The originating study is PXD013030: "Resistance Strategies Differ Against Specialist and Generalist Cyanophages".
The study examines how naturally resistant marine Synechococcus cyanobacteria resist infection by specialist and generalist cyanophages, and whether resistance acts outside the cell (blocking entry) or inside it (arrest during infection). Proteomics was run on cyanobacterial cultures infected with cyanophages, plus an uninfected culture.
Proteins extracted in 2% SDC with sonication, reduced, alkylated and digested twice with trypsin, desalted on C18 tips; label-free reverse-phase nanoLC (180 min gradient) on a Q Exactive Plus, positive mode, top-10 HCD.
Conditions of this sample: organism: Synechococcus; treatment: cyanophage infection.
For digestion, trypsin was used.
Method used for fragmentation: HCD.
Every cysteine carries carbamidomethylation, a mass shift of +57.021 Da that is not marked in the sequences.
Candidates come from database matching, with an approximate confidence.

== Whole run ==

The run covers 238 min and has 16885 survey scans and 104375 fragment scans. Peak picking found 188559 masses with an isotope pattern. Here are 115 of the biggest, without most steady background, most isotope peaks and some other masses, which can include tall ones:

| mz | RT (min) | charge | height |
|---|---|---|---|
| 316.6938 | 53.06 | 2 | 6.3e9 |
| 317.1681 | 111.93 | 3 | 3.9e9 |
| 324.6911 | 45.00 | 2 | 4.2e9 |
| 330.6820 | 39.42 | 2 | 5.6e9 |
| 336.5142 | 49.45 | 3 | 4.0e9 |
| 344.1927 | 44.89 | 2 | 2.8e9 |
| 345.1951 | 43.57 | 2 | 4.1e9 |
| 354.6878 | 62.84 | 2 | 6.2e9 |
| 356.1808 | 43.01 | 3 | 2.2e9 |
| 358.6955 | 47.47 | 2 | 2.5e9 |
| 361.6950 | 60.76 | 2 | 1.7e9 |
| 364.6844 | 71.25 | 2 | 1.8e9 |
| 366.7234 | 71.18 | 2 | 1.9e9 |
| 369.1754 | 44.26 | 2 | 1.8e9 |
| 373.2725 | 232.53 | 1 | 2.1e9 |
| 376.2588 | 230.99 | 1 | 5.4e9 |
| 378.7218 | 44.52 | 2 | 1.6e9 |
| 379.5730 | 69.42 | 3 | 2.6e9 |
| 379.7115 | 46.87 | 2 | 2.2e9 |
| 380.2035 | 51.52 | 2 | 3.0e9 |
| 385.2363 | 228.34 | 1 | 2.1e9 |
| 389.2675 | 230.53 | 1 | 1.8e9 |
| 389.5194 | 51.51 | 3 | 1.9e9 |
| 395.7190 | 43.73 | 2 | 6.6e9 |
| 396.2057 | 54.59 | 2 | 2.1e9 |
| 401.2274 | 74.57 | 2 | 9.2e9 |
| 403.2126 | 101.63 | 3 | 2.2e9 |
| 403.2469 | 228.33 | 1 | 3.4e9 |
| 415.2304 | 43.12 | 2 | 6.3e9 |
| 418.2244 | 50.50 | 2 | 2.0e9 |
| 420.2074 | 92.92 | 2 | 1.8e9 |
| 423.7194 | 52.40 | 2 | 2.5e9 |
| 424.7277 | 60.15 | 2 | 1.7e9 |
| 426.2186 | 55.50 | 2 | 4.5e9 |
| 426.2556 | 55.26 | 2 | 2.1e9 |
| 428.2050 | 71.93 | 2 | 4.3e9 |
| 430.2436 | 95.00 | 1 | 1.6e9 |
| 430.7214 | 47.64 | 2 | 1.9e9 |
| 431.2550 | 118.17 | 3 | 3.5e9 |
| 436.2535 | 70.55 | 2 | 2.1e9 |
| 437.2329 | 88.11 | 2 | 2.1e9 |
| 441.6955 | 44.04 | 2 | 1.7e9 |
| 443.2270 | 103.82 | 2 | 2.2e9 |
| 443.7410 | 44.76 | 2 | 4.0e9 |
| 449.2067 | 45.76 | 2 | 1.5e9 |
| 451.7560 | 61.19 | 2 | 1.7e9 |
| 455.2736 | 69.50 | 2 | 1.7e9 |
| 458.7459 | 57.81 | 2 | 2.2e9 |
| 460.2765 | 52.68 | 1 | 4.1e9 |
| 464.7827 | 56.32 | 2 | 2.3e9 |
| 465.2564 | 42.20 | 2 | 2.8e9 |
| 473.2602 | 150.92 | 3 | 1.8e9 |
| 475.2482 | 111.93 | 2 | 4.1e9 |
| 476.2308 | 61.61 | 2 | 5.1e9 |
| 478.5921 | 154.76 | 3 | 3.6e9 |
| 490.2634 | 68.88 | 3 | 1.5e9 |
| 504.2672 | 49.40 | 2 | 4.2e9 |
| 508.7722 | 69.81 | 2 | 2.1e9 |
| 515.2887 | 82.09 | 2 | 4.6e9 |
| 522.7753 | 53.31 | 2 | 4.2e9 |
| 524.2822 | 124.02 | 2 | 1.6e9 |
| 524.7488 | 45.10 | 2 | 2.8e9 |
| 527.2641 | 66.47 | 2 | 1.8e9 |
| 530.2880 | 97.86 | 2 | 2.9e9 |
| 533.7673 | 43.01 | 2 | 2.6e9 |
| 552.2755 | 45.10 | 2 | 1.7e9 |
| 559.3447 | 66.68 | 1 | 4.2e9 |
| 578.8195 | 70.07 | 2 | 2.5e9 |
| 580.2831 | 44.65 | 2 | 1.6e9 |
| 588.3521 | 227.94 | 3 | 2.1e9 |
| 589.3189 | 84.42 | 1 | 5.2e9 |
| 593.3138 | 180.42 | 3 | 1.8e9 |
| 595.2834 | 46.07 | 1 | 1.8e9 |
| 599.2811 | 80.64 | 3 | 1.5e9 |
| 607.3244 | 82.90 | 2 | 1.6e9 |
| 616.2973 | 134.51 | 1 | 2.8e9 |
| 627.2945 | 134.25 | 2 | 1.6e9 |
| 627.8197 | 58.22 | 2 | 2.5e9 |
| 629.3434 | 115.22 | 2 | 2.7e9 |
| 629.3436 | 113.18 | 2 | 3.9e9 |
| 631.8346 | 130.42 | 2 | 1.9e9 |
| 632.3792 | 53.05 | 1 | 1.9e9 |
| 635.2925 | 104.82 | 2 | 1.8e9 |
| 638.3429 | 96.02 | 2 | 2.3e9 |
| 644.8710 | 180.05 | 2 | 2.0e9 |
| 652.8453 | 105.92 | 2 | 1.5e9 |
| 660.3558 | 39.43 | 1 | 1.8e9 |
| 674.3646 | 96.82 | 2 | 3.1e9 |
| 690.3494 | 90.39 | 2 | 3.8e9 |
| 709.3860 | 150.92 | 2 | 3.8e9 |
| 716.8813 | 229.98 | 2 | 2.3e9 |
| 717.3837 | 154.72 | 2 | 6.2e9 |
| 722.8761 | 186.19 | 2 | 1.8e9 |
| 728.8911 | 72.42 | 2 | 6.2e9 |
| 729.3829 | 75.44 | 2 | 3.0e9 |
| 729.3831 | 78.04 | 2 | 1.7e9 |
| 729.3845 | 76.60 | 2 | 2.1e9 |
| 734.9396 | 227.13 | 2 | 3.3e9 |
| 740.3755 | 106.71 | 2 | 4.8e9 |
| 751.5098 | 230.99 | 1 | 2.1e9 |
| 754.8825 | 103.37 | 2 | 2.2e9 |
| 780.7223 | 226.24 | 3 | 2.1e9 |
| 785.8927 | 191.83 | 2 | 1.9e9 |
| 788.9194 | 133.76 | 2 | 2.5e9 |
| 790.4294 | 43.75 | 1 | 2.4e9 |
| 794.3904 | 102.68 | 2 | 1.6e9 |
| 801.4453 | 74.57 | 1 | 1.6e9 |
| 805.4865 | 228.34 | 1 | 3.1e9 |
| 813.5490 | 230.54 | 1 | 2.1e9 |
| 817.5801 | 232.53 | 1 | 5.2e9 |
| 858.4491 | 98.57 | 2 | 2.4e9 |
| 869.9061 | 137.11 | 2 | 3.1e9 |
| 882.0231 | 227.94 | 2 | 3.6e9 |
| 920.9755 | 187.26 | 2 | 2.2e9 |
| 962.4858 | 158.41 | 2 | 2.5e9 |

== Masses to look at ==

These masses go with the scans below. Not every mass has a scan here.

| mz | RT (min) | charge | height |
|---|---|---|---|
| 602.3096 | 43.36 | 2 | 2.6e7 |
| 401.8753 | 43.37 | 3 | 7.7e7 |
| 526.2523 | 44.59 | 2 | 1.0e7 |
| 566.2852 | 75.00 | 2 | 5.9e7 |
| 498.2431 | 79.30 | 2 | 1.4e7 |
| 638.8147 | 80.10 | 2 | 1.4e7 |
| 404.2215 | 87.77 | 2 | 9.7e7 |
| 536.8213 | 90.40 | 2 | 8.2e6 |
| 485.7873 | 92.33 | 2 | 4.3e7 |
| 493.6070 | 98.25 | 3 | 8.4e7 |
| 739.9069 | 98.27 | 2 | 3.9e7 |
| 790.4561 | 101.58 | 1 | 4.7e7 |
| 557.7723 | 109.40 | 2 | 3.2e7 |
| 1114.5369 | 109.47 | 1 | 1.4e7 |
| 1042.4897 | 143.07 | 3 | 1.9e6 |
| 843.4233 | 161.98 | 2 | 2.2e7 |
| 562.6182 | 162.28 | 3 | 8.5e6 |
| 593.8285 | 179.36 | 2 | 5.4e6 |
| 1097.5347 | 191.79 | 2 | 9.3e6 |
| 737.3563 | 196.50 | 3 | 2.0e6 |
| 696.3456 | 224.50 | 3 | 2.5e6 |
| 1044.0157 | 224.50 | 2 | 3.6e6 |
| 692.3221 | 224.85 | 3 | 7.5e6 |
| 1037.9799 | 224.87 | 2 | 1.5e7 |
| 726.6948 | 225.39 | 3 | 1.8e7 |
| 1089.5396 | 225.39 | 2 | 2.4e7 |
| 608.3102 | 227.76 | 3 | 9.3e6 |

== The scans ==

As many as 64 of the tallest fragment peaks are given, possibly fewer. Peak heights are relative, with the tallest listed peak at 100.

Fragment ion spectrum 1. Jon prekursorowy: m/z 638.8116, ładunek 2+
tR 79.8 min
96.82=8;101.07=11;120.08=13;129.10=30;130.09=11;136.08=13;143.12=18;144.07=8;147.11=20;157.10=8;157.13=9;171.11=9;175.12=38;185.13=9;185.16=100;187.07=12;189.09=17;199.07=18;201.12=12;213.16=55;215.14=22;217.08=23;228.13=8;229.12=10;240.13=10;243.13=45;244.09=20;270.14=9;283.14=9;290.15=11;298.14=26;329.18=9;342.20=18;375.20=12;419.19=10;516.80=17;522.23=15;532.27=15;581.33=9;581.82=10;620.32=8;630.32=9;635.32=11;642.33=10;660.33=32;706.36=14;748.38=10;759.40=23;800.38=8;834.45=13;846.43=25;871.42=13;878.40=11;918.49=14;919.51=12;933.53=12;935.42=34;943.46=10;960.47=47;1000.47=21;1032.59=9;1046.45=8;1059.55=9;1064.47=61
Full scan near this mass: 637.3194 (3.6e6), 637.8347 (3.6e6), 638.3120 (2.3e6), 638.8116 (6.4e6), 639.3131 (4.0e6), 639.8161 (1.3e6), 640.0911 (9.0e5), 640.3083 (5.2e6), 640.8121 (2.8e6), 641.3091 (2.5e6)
Marked peaks: 175.12 -> y1 | 185.16 -> a2 | 213.16 -> b2 | 244.09 -> int(EGG) | 342.20 -> b3 | 375.20 -> y3 | 522.23 -> y4 | 635.32 -> y5 | 706.36 -> y6 | 871.42 -> y9-CH4SO | 878.40 -> y8 | 935.42 -> y9 | 1000.47 -> y10-CH4SO | 1046.45 -> y10-H2O | 1064.47 -> y10
Peptide matches:
1. LVEGGDALM[+15.9949]AER	98%

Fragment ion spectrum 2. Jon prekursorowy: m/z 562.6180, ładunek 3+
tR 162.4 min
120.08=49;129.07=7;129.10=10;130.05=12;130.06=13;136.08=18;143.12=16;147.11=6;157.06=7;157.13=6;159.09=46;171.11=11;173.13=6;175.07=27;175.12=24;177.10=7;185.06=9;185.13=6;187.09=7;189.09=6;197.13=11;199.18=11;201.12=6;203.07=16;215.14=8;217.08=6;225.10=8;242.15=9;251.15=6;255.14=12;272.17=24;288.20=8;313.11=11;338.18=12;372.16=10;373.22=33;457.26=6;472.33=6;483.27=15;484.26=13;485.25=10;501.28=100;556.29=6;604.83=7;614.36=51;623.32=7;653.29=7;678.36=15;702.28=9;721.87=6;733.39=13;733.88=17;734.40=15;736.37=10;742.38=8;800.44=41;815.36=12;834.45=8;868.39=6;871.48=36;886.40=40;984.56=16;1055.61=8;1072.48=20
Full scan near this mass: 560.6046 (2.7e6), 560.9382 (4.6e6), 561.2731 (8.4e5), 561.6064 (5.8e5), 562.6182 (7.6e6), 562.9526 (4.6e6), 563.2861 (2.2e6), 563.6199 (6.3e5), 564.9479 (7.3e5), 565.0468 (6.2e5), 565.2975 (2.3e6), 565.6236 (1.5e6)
Marked peaks: 120.08 -> imm(F) | 157.13 -> int(LA-CO) | 159.09 -> imm(W) | 175.07 -> a2 | 175.12 -> y1 | 185.06 -> b2-H2O | 185.13 -> int(LA) | 203.07 -> b2 | 225.10 -> int(SH) | 242.15 -> int(IQ) | 251.15 -> int(HL) | 255.14 -> y2-NH3 | 272.17 -> y2 | 313.11 -> b3-H2O | 338.18 -> int(SHL) | 372.16 -> int(FSH) | 373.22 -> y3 | 483.27 -> y4-H2O | 484.26 -> y4-NH3 | 485.25 -> int(FSHL) | 501.28 -> y4 | 604.83 -> y10++ | 614.36 -> y5 | 678.36 -> y11++ | 702.28 -> b6 | 733.39 -> y12-H2O++ | 733.88 -> y12-NH3++ | 800.44 -> y6 | 815.36 -> b7 | 868.39 -> b8-H2O | 871.48 -> y7 | 886.40 -> b8 | 984.56 -> y8 | 1072.48 -> b9
Peptide matches:
1. DSQFSHLAWIQTPR	99%

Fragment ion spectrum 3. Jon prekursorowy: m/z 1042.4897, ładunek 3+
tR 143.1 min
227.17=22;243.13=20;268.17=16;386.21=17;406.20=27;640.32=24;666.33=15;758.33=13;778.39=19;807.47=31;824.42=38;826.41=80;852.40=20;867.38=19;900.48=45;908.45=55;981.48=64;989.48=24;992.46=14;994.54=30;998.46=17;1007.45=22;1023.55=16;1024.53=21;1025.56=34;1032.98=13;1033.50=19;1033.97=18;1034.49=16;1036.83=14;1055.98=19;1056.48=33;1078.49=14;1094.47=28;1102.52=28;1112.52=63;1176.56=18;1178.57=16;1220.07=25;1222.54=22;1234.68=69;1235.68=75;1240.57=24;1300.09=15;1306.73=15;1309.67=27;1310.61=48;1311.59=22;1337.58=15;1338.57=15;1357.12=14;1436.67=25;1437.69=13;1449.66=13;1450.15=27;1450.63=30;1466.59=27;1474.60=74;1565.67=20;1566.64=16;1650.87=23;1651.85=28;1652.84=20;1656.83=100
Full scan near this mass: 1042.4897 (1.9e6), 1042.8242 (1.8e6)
Marked peaks: 227.17 -> b2 | 640.32 -> y6 | 852.40 -> y8 | 989.48 -> y18-H2O++ | 998.46 -> y18++ | 1055.98 -> y19++ | 1056.48 -> y19++ 13C | 1112.52 -> y10 | 1176.56 -> y21++ | 1220.07 -> y22++ | 1222.54 -> y12-H2O | 1240.57 -> y12 | 1300.09 -> y23++ | 1357.12 -> y24++ | 1449.66 -> y26++ | 1450.15 -> y26++ 13C
Peptide matches:
1. LIANNCSQIDYVQDLHGAPYPDAGHAER selected as M+1	85%

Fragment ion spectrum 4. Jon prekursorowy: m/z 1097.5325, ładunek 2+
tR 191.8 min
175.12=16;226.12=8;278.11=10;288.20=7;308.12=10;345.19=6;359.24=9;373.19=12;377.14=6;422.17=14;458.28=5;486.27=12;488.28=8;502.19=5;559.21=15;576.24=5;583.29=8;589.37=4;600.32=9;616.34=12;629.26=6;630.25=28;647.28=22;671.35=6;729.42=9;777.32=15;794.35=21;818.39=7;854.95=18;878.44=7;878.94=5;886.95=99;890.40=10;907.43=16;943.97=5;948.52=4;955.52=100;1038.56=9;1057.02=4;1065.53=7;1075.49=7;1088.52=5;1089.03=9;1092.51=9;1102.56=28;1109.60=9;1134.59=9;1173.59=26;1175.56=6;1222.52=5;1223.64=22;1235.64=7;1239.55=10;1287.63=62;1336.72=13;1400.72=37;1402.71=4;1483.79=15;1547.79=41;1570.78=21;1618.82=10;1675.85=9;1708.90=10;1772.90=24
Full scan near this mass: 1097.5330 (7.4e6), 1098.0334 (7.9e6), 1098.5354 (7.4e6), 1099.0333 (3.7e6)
Marked peaks: 175.12 -> y1 | 226.12 -> int(PGA) | 278.11 -> int(YN) | 288.20 -> y2 | 308.12 -> b3 | 359.24 -> y3 | 373.19 -> int(PGAF) | 422.17 -> b4 | 486.27 -> int(PGAFI) | 488.28 -> y4 | 502.19 -> b5-NH3 | 559.21 -> b6-NH3 | 576.24 -> b6 | 600.32 -> int(PGAFIN) | 616.34 -> y5 | 629.26 -> b7-H2O | 630.25 -> b7-NH3 | 647.28 -> b7 | 729.42 -> y6 | 777.32 -> b8-NH3 | 794.35 -> b8 | 854.95 -> y16-CH4SO++ | 878.44 -> y16-NH3++ | 886.95 -> y16++ | 890.40 -> b9-NH3 | 907.43 -> b9 | 943.97 -> y17++ | 955.52 -> y8 | 1038.56 -> y9-CH4SO | 1065.53 -> precursor-CH4SO++ | 1075.49 -> b11-NH3 | 1088.52 -> precursor-H2O++ | 1089.03 -> precursor-NH3++ | 1092.51 -> b11 | 1102.56 -> y9 | 1109.60 -> y10-CH4SO | 1173.59 -> y10 | 1222.52 -> b12-NH3 | 1223.64 -> y11-CH4SO | 1239.55 -> b12 | 1287.63 -> y11 | 1336.72 -> y12-CH4SO | 1400.72 -> y12 | 1483.79 -> y13-CH4SO | 1547.79 -> y13 | 1618.82 -> y14 | 1675.85 -> y15 | 1708.90 -> y16-CH4SO | 1772.90 -> y16
Peptide matches:
1. SGYNPGAFINAM[+15.9949]PELQEALR	99%

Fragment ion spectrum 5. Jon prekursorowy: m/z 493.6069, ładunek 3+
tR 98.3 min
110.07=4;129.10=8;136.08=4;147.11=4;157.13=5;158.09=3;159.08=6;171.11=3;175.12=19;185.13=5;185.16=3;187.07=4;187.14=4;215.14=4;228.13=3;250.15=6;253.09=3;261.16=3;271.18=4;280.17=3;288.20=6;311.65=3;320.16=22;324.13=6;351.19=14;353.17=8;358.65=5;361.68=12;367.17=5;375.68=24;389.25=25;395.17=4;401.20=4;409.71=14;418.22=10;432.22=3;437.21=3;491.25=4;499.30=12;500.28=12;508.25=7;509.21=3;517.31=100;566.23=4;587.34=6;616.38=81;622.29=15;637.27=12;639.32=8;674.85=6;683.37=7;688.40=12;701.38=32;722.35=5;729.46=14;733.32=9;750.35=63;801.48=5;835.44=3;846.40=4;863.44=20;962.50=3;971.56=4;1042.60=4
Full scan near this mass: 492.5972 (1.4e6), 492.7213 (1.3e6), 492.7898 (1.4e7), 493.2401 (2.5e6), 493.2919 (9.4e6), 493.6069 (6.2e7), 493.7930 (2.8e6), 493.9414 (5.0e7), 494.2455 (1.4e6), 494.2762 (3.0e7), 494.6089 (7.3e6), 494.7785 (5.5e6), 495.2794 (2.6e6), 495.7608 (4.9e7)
Marked peaks: 110.07 -> imm(H) | 157.13 -> a2 | 158.09 -> y1-NH3 | 159.08 -> int(AD-CO) | 175.12 -> y1 | 185.13 -> b2 | 187.07 -> int(AD) | 187.14 -> int(TI-CO) | 215.14 -> int(TI) | 228.13 -> int(VQ) | 250.15 -> y4-H2O++ | 253.09 -> int(DH) | 271.18 -> y2-NH3 | 288.20 -> y2 | 311.65 -> b6++ | 324.13 -> int(ADH) | 367.17 -> b7-NH3++ | 375.68 -> b7++ | 389.25 -> y3 | 395.17 -> int(ADHA) | 432.22 -> b8++ | 437.21 -> b4 | 499.30 -> y4-H2O | 500.28 -> y4-NH3 | 508.25 -> b5 | 517.31 -> y4 | 616.38 -> y5 | 622.29 -> b6 | 674.85 -> y12-NH3++ | 683.37 -> y12++ | 722.35 -> a7 | 729.46 -> y6 | 733.32 -> b7-NH3 | 750.35 -> b7 | 835.44 -> a8 | 846.40 -> b8-NH3 | 863.44 -> b8 | 962.50 -> b9 | 971.56 -> y8 | 1042.60 -> y9
Peptide matches:
1. IADHANQLVQTIR	99%

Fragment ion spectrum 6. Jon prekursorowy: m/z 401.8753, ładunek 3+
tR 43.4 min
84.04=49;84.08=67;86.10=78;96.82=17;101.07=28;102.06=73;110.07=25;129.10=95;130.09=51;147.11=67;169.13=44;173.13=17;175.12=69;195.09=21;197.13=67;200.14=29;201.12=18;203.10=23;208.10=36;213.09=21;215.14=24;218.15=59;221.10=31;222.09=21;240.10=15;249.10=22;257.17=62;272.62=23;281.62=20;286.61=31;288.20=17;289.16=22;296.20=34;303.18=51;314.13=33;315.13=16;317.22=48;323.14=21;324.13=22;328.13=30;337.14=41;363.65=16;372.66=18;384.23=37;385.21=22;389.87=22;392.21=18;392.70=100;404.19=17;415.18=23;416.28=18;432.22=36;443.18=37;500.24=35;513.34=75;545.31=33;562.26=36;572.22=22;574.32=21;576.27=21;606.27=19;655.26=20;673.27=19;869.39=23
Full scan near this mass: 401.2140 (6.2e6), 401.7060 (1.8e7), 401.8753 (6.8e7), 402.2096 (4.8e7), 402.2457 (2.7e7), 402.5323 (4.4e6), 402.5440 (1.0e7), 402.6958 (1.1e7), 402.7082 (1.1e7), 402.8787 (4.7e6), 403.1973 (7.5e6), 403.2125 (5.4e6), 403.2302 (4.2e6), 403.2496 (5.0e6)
Marked peaks: 84.04 -> imm(E-H2O) | 84.08 -> imm(K-NH3) | 102.06 -> a1 | 110.07 -> imm(H) | 129.10 -> y1-H2O | 130.09 -> y1-NH3 | 147.11 -> y1 | 200.14 -> y2-H2O | 201.12 -> y2-NH3 | 218.15 -> y2 | 222.09 -> b4-H2O++ | 249.10 -> b2-H2O | 257.17 -> y5++ | 286.61 -> b5-H2O++ | 296.20 -> int(PVV) | 317.22 -> y3 | 324.13 -> b3 | 337.14 -> b6-H2O++ | 416.28 -> y4 | 443.18 -> b4-H2O | 513.34 -> y5 | 572.22 -> b5-H2O | 673.27 -> b6-H2O | 869.39 -> b8-H2O
Peptide matches:
1. EHGHETPVVAK	99%

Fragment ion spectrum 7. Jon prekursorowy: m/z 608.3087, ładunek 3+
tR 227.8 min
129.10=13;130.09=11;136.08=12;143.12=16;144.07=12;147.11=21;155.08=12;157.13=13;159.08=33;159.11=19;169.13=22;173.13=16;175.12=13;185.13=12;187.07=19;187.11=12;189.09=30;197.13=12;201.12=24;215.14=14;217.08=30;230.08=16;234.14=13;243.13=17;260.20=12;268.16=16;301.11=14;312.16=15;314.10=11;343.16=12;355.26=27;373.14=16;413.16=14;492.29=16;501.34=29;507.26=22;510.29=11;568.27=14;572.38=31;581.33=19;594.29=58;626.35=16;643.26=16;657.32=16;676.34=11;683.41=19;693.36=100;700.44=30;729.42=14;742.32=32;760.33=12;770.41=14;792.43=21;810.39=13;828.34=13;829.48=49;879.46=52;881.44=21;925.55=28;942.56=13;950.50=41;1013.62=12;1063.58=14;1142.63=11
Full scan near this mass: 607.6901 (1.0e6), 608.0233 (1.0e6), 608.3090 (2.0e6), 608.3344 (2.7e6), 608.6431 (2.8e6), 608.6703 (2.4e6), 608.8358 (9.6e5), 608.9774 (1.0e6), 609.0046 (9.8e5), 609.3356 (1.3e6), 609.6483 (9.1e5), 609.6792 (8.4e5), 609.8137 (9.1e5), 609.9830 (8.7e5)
Marked peaks: 129.10 -> y1-H2O | 130.09 -> y1-NH3 | 147.11 -> y1 | 189.09 -> a2 | 217.08 -> b2 | 234.14 -> y2 | 312.16 -> b3-H2O | 507.26 -> y4 | 594.29 -> y5 | 643.26 -> b6-H2O | 693.36 -> y6 | 742.32 -> b7-H2O | 760.33 -> b7 | 792.43 -> y7 | 879.46 -> y8 | 950.50 -> y9 | 1063.58 -> y10
Peptide matches:
1. DTIDESVIASVVSCLSK	99%
Looks chimeric with: DANPGIIEALEQAGALLK (3+, m/z 608.34): 187.07 -> b2 | 260.20 -> y2 | 301.11 -> b3 | 501.34 -> y5 | 568.27 -> b6 | 572.38 -> y6 | 700.44 -> y7 | 829.48 -> y8 | 942.56 -> y9 | 1142.63 -> y11

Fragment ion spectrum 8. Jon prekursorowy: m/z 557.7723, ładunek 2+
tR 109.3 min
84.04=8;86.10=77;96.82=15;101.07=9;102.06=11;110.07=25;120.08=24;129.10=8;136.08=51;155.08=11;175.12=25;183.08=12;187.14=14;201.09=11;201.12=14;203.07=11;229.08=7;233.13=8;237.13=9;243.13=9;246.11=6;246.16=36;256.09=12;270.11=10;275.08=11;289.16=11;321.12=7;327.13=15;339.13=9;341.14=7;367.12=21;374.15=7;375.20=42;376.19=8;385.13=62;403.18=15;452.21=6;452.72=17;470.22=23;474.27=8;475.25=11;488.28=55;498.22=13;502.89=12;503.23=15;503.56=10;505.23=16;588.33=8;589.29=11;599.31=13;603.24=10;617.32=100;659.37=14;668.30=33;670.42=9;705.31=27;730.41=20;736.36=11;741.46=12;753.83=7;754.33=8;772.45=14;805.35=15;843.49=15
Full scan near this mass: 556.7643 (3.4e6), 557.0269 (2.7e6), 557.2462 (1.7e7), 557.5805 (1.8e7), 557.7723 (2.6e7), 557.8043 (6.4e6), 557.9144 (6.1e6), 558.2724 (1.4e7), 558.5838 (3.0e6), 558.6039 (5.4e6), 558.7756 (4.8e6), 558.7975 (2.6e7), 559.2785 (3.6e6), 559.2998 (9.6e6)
Marked peaks: 84.04 -> a1 | 86.10 -> imm(L/I) | 101.07 -> imm(Q) | 102.06 -> imm(E) | 155.08 -> a2 | 175.12 -> y1 | 183.08 -> b2 | 201.09 -> int(EA) | 203.07 -> int(SD) | 243.13 -> int(IE) | 246.16 -> y2 | 270.11 -> b3 | 367.12 -> b4-H2O | 375.20 -> y3 | 385.13 -> b4 | 470.22 -> a5 | 488.28 -> y4 | 498.22 -> b5 | 599.31 -> y5-H2O | 617.32 -> y5 | 730.41 -> y6
Peptide matches:
1. [-17.0265]-QASDIEIEAR	99%

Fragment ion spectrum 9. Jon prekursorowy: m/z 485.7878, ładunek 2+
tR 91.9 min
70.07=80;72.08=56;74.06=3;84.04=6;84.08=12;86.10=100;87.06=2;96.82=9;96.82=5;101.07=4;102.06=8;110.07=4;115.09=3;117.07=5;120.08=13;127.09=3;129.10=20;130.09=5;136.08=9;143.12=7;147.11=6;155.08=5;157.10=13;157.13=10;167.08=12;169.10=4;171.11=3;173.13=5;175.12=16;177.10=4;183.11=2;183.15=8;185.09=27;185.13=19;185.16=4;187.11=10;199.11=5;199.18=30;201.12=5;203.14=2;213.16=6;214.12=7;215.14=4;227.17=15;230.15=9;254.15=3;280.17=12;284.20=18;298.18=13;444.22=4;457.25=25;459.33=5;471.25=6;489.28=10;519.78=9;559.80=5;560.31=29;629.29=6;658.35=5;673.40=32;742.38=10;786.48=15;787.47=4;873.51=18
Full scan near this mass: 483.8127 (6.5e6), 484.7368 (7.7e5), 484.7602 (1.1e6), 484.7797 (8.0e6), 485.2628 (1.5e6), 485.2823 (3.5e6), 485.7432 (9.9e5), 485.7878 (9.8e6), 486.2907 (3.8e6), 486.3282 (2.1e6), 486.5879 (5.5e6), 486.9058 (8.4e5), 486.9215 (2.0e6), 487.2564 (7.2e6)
Marked peaks: 70.07 -> imm(P) | 72.08 -> imm(V) | 74.06 -> imm(T) | 86.10 -> imm(L/I) | 87.06 -> imm(N) | 143.12 -> int(AV-CO) | 157.10 -> a2 | 157.13 -> int(LA-CO) | 167.08 -> b2-H2O | 171.11 -> int(AV) | 173.13 -> int(SI-CO) | 175.12 -> y1 | 183.11 -> int(SI-H2O) | 185.09 -> b2 | 185.13 -> int(LA) | 199.18 -> int(IL-CO) | 201.12 -> int(SI) | 214.12 -> int(VN) | 227.17 -> int(IL) | 280.17 -> b3-H2O | 284.20 -> int(LAV) | 298.18 -> b3 | 489.28 -> y4 | 560.31 -> y5 | 673.40 -> y6 | 786.48 -> y7 | 873.51 -> y8
Peptide matches:
1. PSILAVNTR	80%
2. PSIIAVNTR	15%

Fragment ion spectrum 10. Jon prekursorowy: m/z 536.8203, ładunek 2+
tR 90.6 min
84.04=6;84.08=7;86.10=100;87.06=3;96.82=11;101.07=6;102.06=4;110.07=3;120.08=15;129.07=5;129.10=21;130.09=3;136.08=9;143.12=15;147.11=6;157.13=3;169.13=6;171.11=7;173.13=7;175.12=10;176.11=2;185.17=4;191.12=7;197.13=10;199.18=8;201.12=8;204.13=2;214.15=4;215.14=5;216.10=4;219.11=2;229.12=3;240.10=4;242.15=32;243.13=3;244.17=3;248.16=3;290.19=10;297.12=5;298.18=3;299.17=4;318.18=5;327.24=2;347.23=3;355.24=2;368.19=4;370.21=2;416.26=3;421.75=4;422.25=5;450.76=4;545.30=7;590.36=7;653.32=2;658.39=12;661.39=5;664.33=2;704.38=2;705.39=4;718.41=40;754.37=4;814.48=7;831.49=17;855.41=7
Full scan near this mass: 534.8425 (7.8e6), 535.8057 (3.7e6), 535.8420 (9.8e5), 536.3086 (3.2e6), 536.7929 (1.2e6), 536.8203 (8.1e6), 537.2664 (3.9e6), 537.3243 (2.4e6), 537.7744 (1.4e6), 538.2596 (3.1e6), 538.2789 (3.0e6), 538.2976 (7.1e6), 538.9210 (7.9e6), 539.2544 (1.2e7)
Marked peaks: 84.08 -> imm(K-NH3) | 86.10 -> imm(L/I) | 101.07 -> a2 | 129.07 -> b2 | 129.10 -> y1-H2O | 130.09 -> y1-NH3 | 143.12 -> int(IG-CO) | 147.11 -> y1 | 171.11 -> int(IG) | 173.13 -> int(VT-CO) | 201.12 -> int(VT) | 214.15 -> a3 | 216.10 -> int(AGS) | 242.15 -> b3 | 248.16 -> y2 | 299.17 -> int(IGAG) | 327.24 -> a4 | 347.23 -> y3 | 355.24 -> b4 | 416.26 -> y9++ | 590.36 -> y6 | 661.39 -> y7 | 718.41 -> y8 | 814.48 -> y9-NH3 | 831.49 -> y9
Peptide matches:
1. GAIIGAGSVVTK	95%

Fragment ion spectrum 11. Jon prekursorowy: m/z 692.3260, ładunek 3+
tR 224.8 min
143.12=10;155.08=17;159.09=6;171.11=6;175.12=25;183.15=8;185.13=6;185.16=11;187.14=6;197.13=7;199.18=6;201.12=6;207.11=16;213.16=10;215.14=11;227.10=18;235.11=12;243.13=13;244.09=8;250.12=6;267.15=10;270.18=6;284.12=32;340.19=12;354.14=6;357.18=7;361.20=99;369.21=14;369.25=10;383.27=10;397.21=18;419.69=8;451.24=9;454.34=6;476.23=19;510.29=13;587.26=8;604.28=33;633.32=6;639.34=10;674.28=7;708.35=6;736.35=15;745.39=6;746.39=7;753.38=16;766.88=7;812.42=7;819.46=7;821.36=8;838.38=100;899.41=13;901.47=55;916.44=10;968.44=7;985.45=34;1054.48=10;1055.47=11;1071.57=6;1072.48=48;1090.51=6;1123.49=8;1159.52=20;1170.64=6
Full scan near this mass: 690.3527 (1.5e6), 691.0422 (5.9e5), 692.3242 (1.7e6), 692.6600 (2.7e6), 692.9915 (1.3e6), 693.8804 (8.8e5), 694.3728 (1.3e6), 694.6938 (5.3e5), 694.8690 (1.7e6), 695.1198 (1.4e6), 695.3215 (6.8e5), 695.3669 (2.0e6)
Marked peaks: 155.08 -> b2 | 159.09 -> imm(W) | 175.12 -> y1 | 207.11 -> int(SF-CO) | 215.14 -> int(EI-CO) | 227.10 -> int(PE) | 235.11 -> int(SF) | 243.13 -> int(EI) | 244.09 -> int(EN) | 284.12 -> b3 | 340.19 -> int(PEI) | 357.18 -> int(LEN) | 361.20 -> y2 | 369.21 -> a4 | 397.21 -> b4 | 419.69 -> y6++ | 476.23 -> y3 | 510.29 -> b5 | 587.26 -> y4-NH3 | 604.28 -> y4 | 639.34 -> b6 | 736.35 -> b7-NH3 | 753.38 -> b7 | 821.36 -> y6-NH3 | 838.38 -> y6 | 899.41 -> b8-NH3 | 916.44 -> b8 | 985.45 -> y7 | 1054.48 -> y8-H2O | 1055.47 -> y8-H2O 13C | 1072.48 -> y8 | 1090.51 -> b10 | 1159.52 -> y9
Peptide matches:
1. GPEILENYSSFFSQDWR	90%

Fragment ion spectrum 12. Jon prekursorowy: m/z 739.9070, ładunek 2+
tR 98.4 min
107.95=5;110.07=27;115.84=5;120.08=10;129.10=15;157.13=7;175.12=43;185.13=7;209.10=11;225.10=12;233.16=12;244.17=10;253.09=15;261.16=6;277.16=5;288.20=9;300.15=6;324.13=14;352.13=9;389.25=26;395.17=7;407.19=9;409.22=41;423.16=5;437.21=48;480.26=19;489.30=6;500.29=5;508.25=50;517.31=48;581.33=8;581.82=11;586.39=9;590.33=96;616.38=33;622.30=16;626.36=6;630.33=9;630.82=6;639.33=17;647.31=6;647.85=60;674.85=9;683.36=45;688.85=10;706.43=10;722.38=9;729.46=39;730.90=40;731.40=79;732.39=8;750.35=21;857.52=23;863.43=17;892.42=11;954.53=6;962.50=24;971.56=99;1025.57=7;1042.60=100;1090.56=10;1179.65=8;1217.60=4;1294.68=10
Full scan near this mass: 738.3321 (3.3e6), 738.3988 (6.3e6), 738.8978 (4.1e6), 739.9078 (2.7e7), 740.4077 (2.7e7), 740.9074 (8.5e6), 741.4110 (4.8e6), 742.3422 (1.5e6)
Same neutral mass as scan 5, in a different charge state and at about the same time. The peaks in common include that scan's y2, y3, y4, y5, y6, y8, y9 and y12++.
Marked peaks: 110.07 -> imm(H) | 157.13 -> a2 | 175.12 -> y1 | 185.13 -> b2 | 209.10 -> int(HA) | 225.10 -> int(DH-CO) | 253.09 -> int(DH) | 288.20 -> y2 | 300.15 -> b3 | 324.13 -> int(ADH) | 389.25 -> y3 | 395.17 -> int(ADHA) | 409.22 -> a4 | 437.21 -> b4 | 480.26 -> a5 | 500.29 -> y4-NH3 | 508.25 -> b5 | 517.31 -> y4 | 581.33 -> y10-H2O++ | 581.82 -> y10-NH3++ | 590.33 -> y10++ | 616.38 -> y5 | 622.30 -> b6 | 639.33 -> y11-NH3++ | 647.85 -> y11++ | 674.85 -> y12-NH3++ | 683.36 -> y12++ | 729.46 -> y6 | 730.90 -> precursor-H2O++ | 731.40 -> precursor-NH3++ | 750.35 -> b7 | 857.52 -> y7 | 863.43 -> b8 | 954.53 -> y8-NH3 | 962.50 -> b9 | 971.56 -> y8 | 1025.57 -> y9-NH3 | 1042.60 -> y9 | 1090.56 -> b10 | 1179.65 -> y10 | 1294.68 -> y11
Peptide matches:
1. IADHANQLVQTIR	99%

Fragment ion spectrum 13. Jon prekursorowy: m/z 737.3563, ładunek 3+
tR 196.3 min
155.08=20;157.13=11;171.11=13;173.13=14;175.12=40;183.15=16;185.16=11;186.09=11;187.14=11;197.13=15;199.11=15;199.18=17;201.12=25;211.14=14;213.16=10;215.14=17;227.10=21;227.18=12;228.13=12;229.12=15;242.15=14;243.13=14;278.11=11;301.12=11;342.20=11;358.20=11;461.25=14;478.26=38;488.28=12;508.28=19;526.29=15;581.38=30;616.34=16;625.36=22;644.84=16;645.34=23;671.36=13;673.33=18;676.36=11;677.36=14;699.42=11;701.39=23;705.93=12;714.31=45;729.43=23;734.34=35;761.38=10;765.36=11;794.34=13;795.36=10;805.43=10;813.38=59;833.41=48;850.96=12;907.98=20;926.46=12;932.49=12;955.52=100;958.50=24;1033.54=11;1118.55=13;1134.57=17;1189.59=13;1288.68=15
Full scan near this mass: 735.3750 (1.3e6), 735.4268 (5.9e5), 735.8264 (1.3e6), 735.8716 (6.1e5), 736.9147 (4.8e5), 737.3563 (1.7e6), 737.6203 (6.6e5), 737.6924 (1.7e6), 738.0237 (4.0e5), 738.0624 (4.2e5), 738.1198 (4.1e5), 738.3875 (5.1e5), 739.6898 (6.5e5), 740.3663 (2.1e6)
Marked peaks: 175.12 -> y1 | 478.26 -> y8++ | 488.28 -> y4 | 616.34 -> y5 | 729.43 -> y6 | 794.34 -> b8 | 955.52 -> y8 | 1118.55 -> y9 | 1189.59 -> y10
Peptide matches:
1. SGYNPGAFINAM[+31.9898]PELQEALR	40%

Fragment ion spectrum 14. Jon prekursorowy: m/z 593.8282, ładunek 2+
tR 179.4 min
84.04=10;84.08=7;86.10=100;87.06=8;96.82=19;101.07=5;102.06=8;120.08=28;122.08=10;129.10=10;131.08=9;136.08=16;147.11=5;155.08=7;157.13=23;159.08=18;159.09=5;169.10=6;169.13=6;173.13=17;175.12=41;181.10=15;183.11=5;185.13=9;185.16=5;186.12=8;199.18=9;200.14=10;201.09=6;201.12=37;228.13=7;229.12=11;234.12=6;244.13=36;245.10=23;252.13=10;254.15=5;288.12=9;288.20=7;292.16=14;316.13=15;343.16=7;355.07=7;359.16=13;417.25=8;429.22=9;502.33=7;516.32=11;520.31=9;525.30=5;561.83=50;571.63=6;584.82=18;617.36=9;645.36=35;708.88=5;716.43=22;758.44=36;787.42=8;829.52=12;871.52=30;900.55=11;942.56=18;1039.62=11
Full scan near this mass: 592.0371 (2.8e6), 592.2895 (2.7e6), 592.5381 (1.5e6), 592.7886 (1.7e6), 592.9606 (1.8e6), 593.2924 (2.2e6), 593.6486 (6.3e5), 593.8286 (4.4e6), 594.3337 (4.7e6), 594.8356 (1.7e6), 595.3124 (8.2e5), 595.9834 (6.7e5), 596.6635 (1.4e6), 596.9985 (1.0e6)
Marked peaks: 84.04 -> imm(E-H2O) | 86.10 -> imm(L/I) | 102.06 -> imm(E) | 175.12 -> y1 | 181.10 -> b2-CH4SO | 245.10 -> b2 | 252.13 -> b3-CH4SO | 316.13 -> b3 | 417.25 -> y3 | 429.22 -> b4 | 516.32 -> y4 | 520.31 -> y9++ | 561.83 -> precursor-CH4SO++ | 584.82 -> precursor-H2O++ | 645.36 -> y5 | 758.44 -> y6 | 871.52 -> y7 | 942.56 -> y8 | 1039.62 -> y9
Peptide matches:
1. M[+15.9949]PALLEVLER	99%

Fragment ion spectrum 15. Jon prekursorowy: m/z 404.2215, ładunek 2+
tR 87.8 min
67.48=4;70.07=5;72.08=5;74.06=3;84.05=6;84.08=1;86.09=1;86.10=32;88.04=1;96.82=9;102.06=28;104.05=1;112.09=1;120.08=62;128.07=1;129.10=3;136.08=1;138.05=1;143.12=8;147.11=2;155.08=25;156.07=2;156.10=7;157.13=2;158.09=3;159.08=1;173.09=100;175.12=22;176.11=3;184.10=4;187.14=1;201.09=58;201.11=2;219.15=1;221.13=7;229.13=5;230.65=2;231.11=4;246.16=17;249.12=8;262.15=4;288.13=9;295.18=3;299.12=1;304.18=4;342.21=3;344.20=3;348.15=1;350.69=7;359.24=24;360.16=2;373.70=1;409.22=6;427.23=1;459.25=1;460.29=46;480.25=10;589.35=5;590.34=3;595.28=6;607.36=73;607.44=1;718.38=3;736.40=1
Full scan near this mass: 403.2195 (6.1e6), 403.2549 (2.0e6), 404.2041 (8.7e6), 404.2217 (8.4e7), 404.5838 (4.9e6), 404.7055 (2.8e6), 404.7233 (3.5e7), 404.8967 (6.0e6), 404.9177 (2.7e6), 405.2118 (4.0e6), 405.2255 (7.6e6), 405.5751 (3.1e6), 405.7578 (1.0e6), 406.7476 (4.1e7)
Marked peaks: 74.06 -> imm(T) | 84.05 -> imm(E-H2O) | 86.10 -> imm(L/I) | 102.06 -> imm(E) | 112.09 -> imm(R-NH3) | 120.08 -> imm(F) | 158.09 -> y1-NH3 | 173.09 -> a2 | 175.12 -> y1 | 201.09 -> b2 | 221.13 -> int(FT-CO) | 229.13 -> y2-NH3 | 230.65 -> y4++ | 231.11 -> int(FT-H2O) | 246.16 -> y2 | 249.12 -> int(FT) | 295.18 -> y5-H2O++ | 304.18 -> y5++ | 342.21 -> y3-NH3 | 348.15 -> b3 | 359.24 -> y3 | 460.29 -> y4 | 589.35 -> y5-H2O | 607.36 -> y5 | 718.38 -> y6-H2O | 736.40 -> y6
Peptide matches:
1. AEFTLAR	99%

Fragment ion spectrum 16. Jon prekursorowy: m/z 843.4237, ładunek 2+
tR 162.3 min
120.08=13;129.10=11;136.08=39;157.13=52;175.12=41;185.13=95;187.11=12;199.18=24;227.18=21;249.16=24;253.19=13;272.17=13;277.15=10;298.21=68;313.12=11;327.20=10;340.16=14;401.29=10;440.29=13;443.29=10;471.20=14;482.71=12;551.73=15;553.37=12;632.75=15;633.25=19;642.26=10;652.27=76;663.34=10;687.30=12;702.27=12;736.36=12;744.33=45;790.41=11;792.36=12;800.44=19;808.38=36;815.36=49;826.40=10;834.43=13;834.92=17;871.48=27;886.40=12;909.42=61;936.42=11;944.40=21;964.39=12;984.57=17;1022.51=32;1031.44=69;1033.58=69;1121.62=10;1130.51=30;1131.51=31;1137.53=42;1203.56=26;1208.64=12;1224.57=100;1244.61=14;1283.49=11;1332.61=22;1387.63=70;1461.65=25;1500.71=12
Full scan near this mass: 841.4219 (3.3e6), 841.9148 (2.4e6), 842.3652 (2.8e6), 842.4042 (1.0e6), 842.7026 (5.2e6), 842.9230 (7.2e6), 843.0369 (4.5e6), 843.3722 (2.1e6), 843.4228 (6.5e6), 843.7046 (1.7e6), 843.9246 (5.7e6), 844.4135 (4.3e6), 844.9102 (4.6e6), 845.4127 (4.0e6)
Same neutral mass as scan 2, at another charge and at about the same time. Recurring here: scan 2's b6, b7, b8, y1, y2, y6, y7 and y8.
Marked peaks: 120.08 -> imm(F) | 175.12 -> y1 | 272.17 -> y2 | 313.12 -> b3-H2O | 702.27 -> b6 | 800.44 -> y6 | 815.36 -> b7 | 834.43 -> precursor-H2O++ | 834.92 -> precursor-NH3++ | 871.48 -> y7 | 886.40 -> b8 | 984.57 -> y8 | 1121.62 -> y9 | 1208.64 -> y10
Peptide matches:
1. DSQFSHLAWIQTPR	99%

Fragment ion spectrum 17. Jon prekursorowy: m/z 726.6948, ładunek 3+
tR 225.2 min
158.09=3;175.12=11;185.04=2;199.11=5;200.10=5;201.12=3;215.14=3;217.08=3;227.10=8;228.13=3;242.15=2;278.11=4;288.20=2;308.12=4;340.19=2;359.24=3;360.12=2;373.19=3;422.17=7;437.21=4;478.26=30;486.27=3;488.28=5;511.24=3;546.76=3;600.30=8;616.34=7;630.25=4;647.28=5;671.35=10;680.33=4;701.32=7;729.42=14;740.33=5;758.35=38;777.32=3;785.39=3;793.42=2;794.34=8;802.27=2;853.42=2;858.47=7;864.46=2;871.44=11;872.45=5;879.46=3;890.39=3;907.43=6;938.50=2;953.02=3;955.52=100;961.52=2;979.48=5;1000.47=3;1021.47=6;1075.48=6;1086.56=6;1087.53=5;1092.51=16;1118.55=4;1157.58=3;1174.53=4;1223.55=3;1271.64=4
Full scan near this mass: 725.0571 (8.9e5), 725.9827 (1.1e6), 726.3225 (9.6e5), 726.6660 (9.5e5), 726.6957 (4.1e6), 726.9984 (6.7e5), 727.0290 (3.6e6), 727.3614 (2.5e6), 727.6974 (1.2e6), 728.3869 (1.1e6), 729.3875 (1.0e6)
Relative to scan 4, the neutral mass is about 15.99 Da lighter. Shared peaks include scan 4's b11, y1, y2, y3, y4, y5, y6 and y8. Moved by the same mass: that scan's b12 to 1223.55, y9 to 1086.56, y10 to 1157.58, y11 to 1271.64.
Marked peaks: 158.09 -> y1-NH3 | 175.12 -> y1 | 199.11 -> int(PE-CO) | 227.10 -> int(PE) | 228.13 -> int(IN) | 242.15 -> int(LQ) | 278.11 -> int(YN) | 288.20 -> y2 | 308.12 -> b3 | 359.24 -> y3 | 373.19 -> int(PGAF) | 422.17 -> b4 | 478.26 -> y8++ | 486.27 -> int(PGAFI) | 488.28 -> y4 | 616.34 -> y5 | 630.25 -> b7-NH3 | 647.28 -> b7 | 729.42 -> y6 | 777.32 -> b8-NH3 | 794.34 -> b8 | 858.47 -> y7 | 907.43 -> b9 | 938.50 -> y8-NH3 | 955.52 -> y8 | 1021.47 -> b10 | 1075.48 -> b11-NH3 | 1086.56 -> y9 | 1092.51 -> b11 | 1157.58 -> y10 | 1223.55 -> b12 | 1271.64 -> y11
Peptide matches:
1. SGYNPGAFINAMPELQEALR	99%

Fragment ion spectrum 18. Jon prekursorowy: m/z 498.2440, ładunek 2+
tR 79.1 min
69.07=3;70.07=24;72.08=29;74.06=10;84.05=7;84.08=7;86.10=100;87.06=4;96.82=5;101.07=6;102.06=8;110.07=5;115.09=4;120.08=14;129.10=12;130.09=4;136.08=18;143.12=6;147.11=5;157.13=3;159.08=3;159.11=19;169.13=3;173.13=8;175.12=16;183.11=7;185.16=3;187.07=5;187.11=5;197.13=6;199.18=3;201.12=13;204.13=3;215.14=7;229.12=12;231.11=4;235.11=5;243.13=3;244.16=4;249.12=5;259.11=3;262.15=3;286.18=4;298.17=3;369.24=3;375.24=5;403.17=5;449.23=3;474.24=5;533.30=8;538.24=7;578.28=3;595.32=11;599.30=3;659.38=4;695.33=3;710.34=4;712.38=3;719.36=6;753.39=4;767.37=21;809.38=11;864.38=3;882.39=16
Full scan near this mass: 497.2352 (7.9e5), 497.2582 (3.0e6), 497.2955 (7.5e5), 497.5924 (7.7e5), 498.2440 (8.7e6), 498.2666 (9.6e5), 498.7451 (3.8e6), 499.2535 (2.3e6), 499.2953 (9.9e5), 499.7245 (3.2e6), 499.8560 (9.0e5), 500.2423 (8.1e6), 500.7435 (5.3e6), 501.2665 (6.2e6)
Marked peaks: 74.06 -> imm(T) | 84.05 -> imm(E-H2O) | 86.10 -> imm(L/I) | 102.06 -> a1 | 120.08 -> imm(F) | 175.12 -> y1 | 249.12 -> a2 | 259.11 -> b2-H2O | 262.15 -> y2 | 375.24 -> y3 | 533.30 -> y5 | 719.36 -> y7
Peptide matches:
1. EFGEGTLSR	75%

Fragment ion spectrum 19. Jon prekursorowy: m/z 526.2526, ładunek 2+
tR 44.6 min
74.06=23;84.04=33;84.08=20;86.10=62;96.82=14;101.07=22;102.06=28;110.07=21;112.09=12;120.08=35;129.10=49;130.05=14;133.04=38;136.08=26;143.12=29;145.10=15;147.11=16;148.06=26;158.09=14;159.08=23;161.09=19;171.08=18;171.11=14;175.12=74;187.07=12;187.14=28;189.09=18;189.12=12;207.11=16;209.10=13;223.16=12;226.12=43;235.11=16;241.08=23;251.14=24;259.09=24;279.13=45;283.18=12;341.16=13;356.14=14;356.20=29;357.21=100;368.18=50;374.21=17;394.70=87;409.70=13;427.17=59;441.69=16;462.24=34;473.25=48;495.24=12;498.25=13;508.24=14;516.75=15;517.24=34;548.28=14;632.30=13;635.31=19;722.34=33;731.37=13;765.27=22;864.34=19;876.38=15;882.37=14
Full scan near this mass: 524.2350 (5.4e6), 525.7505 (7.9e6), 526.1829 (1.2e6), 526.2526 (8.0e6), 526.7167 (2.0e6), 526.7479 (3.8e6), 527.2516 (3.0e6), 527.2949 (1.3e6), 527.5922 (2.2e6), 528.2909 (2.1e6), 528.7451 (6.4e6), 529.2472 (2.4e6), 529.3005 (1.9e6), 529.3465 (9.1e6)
Marked peaks: 84.04 -> imm(E-H2O) | 101.07 -> imm(Q) | 102.06 -> imm(E) | 112.09 -> imm(R-NH3) | 120.08 -> imm(F) | 158.09 -> y1-NH3 | 175.12 -> y1 | 235.11 -> a2 | 374.21 -> y3 | 394.70 -> y6++ | 516.75 -> precursor-H2O++ | 517.24 -> precursor-NH3++ | 632.30 -> y5 | 876.38 -> b7
Peptide matches:
1. FDREEAQR selected as M+1	95%

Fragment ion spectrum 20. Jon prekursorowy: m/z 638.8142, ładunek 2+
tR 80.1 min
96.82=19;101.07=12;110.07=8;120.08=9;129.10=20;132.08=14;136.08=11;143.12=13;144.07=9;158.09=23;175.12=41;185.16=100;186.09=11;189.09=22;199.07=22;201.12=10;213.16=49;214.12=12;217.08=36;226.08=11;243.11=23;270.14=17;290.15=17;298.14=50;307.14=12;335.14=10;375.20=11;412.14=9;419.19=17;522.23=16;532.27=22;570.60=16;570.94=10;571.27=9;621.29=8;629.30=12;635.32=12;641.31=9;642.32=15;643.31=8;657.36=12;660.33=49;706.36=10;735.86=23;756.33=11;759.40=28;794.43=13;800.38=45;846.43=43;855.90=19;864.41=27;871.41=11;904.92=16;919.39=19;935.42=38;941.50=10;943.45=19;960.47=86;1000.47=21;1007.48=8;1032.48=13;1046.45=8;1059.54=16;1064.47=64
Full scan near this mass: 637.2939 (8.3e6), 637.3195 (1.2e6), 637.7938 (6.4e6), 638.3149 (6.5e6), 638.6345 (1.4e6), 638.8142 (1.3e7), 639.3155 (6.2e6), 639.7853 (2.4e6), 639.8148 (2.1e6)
The same precursor as scan 1 and at about the same time. Shared peaks include that scan's b2, y1, y3, y4, y5, y6, y9 and y10.
Marked peaks: 158.09 -> y1-NH3 | 175.12 -> y1 | 185.16 -> a2 | 213.16 -> b2 | 375.20 -> y3 | 522.23 -> y4 | 571.27 -> b6 | 635.32 -> y5 | 706.36 -> y6 | 935.42 -> y9 | 1000.47 -> y10-CH4SO | 1046.45 -> y10-H2O | 1064.47 -> y10
Peptide matches:
1. LVEGGDALM[+15.9949]AER	98%
Looks chimeric with: DTVNSVQLEDR (2+, m/z 638.31): 217.08 -> b2 | 290.15 -> y2 | 419.19 -> y3 | 532.27 -> y4 | 660.33 -> y5 | 759.40 -> y6 | 846.43 -> y7 | 960.47 -> y8 | 1059.54 -> y9

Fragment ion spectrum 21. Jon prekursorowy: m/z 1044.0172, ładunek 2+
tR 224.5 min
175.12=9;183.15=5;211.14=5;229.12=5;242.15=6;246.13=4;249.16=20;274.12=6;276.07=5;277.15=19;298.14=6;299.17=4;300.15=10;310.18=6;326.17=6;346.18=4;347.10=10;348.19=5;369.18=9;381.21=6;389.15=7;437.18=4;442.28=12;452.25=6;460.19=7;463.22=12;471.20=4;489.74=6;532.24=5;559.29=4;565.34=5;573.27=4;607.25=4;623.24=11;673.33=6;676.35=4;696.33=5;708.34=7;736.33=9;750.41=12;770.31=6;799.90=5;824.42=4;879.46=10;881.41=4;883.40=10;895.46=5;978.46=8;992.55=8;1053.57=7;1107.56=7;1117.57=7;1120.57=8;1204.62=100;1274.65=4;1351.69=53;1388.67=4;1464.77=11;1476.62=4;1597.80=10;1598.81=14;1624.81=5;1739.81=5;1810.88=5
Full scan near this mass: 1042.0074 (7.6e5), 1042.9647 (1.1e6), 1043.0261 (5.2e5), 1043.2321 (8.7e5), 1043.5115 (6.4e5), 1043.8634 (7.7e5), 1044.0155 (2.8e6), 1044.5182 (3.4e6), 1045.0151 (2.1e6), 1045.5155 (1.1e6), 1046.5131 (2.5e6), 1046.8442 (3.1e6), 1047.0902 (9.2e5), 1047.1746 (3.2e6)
Marked peaks: 229.12 -> int(DI) | 242.15 -> int(QL) | 246.13 -> int(CI-CO) | 249.16 -> a2 | 274.12 -> int(CI) | 276.07 -> int(DC) | 277.15 -> b2 | 299.17 -> int(GQL) | 300.15 -> int(LAD) | 310.18 -> y2 | 326.17 -> int(PDI) | 347.10 -> int(ADC) | 348.19 -> b3 | 381.21 -> y3 | 389.15 -> int(DCI) | 452.25 -> y4 | 460.19 -> int(LADC) | 463.22 -> b4 | 565.34 -> y5 | 623.24 -> b5 | 676.35 -> y12++ | 708.34 -> a6 | 736.33 -> b6 | 750.41 -> y7 | 879.46 -> y8 | 883.40 -> b7 | 992.55 -> y9 | 1107.56 -> y10 | 1204.62 -> y11 | 1351.69 -> y12 | 1464.77 -> y13 | 1624.81 -> y14 | 1739.81 -> y15 | 1810.88 -> y16
Peptide matches:
1. YLADCIFPDIEGQLAAYK	90%

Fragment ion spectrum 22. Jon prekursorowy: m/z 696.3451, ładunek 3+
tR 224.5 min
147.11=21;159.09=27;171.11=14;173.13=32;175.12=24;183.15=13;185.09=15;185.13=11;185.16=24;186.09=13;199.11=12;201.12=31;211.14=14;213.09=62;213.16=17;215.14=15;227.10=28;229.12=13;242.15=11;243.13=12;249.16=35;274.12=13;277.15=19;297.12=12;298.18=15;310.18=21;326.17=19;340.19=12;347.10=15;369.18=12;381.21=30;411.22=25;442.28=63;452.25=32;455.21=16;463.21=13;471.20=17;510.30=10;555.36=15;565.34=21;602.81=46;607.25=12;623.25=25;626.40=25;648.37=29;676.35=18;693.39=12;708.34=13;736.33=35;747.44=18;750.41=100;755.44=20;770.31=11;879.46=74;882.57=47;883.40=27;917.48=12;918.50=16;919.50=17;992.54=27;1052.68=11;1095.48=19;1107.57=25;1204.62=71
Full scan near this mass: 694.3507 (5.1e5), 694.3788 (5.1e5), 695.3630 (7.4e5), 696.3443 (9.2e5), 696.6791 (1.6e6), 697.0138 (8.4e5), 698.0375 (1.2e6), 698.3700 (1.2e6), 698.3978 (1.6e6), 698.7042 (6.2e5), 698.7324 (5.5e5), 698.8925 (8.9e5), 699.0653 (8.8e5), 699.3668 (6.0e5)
The same neutral mass as scan 21, at another charge and at about the same time. Shared peaks include scan 21's y4, y5, y7, y8, y9, y10, y11 and y12++.
Marked peaks: 147.11 -> y1 | 185.09 -> int(PD-CO) | 185.13 -> int(LA) | 186.09 -> int(GQ) | 201.12 -> int(DI-CO) | 213.09 -> int(PD) | 215.14 -> int(IE-CO) | 229.12 -> int(DI) | 242.15 -> int(QL) | 243.13 -> int(IE) | 249.16 -> a2 | 274.12 -> int(CI) | 277.15 -> b2 | 310.18 -> y2 | 326.17 -> int(PDI) | 347.10 -> int(ADC) | 381.21 -> y3 | 452.25 -> y4 | 455.21 -> int(PDIE) | 463.21 -> b4 | 565.34 -> y5 | 602.81 -> y11++ | 623.25 -> b5 | 676.35 -> y12++ | 693.39 -> y6 | 708.34 -> a6 | 736.33 -> b6 | 750.41 -> y7 | 879.46 -> y8 | 883.40 -> b7 | 992.54 -> y9 | 1095.48 -> b9 | 1107.57 -> y10 | 1204.62 -> y11
Peptide matches:
1. YLADCIFPDIEGQLAAYK	99%

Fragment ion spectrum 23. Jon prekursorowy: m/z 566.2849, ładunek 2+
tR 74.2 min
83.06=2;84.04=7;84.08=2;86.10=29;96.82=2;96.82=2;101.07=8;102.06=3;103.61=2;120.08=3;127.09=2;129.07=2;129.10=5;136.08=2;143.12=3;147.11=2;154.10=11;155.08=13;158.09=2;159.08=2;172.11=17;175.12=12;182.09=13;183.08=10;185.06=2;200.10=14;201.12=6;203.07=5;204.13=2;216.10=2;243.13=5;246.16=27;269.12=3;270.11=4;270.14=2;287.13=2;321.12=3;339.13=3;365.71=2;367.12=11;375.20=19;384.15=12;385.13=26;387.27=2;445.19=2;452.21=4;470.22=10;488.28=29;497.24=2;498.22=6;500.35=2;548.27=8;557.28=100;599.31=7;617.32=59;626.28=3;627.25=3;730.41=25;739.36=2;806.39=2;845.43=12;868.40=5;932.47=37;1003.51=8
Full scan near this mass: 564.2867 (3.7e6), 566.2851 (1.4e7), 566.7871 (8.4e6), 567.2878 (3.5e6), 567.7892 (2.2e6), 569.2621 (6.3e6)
Relative to scan 8, the neutral mass is about 17.03 Da heavier. Shared peaks include scan 8's y1, y2, y3, y4, y5 and y6. Moved by the same mass: scan 8's b2 to 200.10, b3 to 287.13.
Marked peaks: 84.04 -> imm(E-H2O) | 86.10 -> imm(L/I) | 101.07 -> a1 | 102.06 -> imm(E) | 158.09 -> y1-NH3 | 159.08 -> int(AS) | 172.11 -> a2 | 175.12 -> y1 | 182.09 -> b2-H2O | 183.08 -> b2-NH3 | 185.06 -> int(SD-H2O) | 200.10 -> b2 | 203.07 -> int(SD) | 243.13 -> int(IE) | 246.16 -> y2 | 269.12 -> b3-H2O | 270.11 -> b3-NH3 | 287.13 -> b3 | 365.71 -> y6++ | 375.20 -> y3 | 384.15 -> b4-H2O | 385.13 -> b4-NH3 | 445.19 -> int(SDIE) | 488.28 -> y4 | 497.24 -> b5-H2O | 498.22 -> b5-NH3 | 557.28 -> precursor-H2O++ | 599.31 -> y5-H2O | 617.32 -> y5 | 626.28 -> b6-H2O | 730.41 -> y6 | 739.36 -> b7-H2O | 845.43 -> y7 | 868.40 -> b8-H2O | 932.47 -> y8 | 1003.51 -> y9
Peptide matches:
1. QASDIEIEAR	99%

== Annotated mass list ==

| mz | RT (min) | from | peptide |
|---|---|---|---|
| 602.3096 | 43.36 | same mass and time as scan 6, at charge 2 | EHGHETPVVAK |
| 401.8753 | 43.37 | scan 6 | EHGHETPVVAK |
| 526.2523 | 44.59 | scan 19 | FDREEAQR selected as M+1 |
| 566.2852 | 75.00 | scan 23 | QASDIEIEAR |
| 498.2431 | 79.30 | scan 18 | EFGEGTLSR (uncertain) |
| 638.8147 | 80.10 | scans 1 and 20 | LVEGGDALM[+15.9949]AER |
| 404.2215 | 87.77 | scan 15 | AEFTLAR |
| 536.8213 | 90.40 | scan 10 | GAIIGAGSVVTK |
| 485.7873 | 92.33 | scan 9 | PSILAVNTR (I or L uncertain) |
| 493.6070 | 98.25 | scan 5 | IADHANQLVQTIR |
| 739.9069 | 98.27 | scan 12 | IADHANQLVQTIR |
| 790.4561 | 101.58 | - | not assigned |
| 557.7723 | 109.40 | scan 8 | [-17.0265]-QASDIEIEAR |
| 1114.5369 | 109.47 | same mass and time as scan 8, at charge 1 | [-17.0265]-QASDIEIEAR |
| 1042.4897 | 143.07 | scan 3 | LIANNCSQIDYVQDLHGAPYPDAGHAER selected as M+1 |
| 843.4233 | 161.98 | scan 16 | DSQFSHLAWIQTPR |
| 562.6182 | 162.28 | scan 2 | DSQFSHLAWIQTPR |
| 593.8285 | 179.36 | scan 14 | M[+15.9949]PALLEVLER |
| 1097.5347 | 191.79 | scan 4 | SGYNPGAFINAM[+15.9949]PELQEALR |
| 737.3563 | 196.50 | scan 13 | SGYNPGAFINAM[+31.9898]PELQEALR (only a guess) |
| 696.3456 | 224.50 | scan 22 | YLADCIFPDIEGQLAAYK |
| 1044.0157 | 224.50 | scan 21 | YLADCIFPDIEGQLAAYK |
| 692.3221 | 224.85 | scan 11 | GPEILENYSSFFSQDWR |
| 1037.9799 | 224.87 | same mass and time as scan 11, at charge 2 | GPEILENYSSFFSQDWR |
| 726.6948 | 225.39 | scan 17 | SGYNPGAFINAMPELQEALR |
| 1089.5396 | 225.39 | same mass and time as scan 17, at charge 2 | SGYNPGAFINAMPELQEALR |
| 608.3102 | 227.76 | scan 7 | DTIDESVIASVVSCLSK |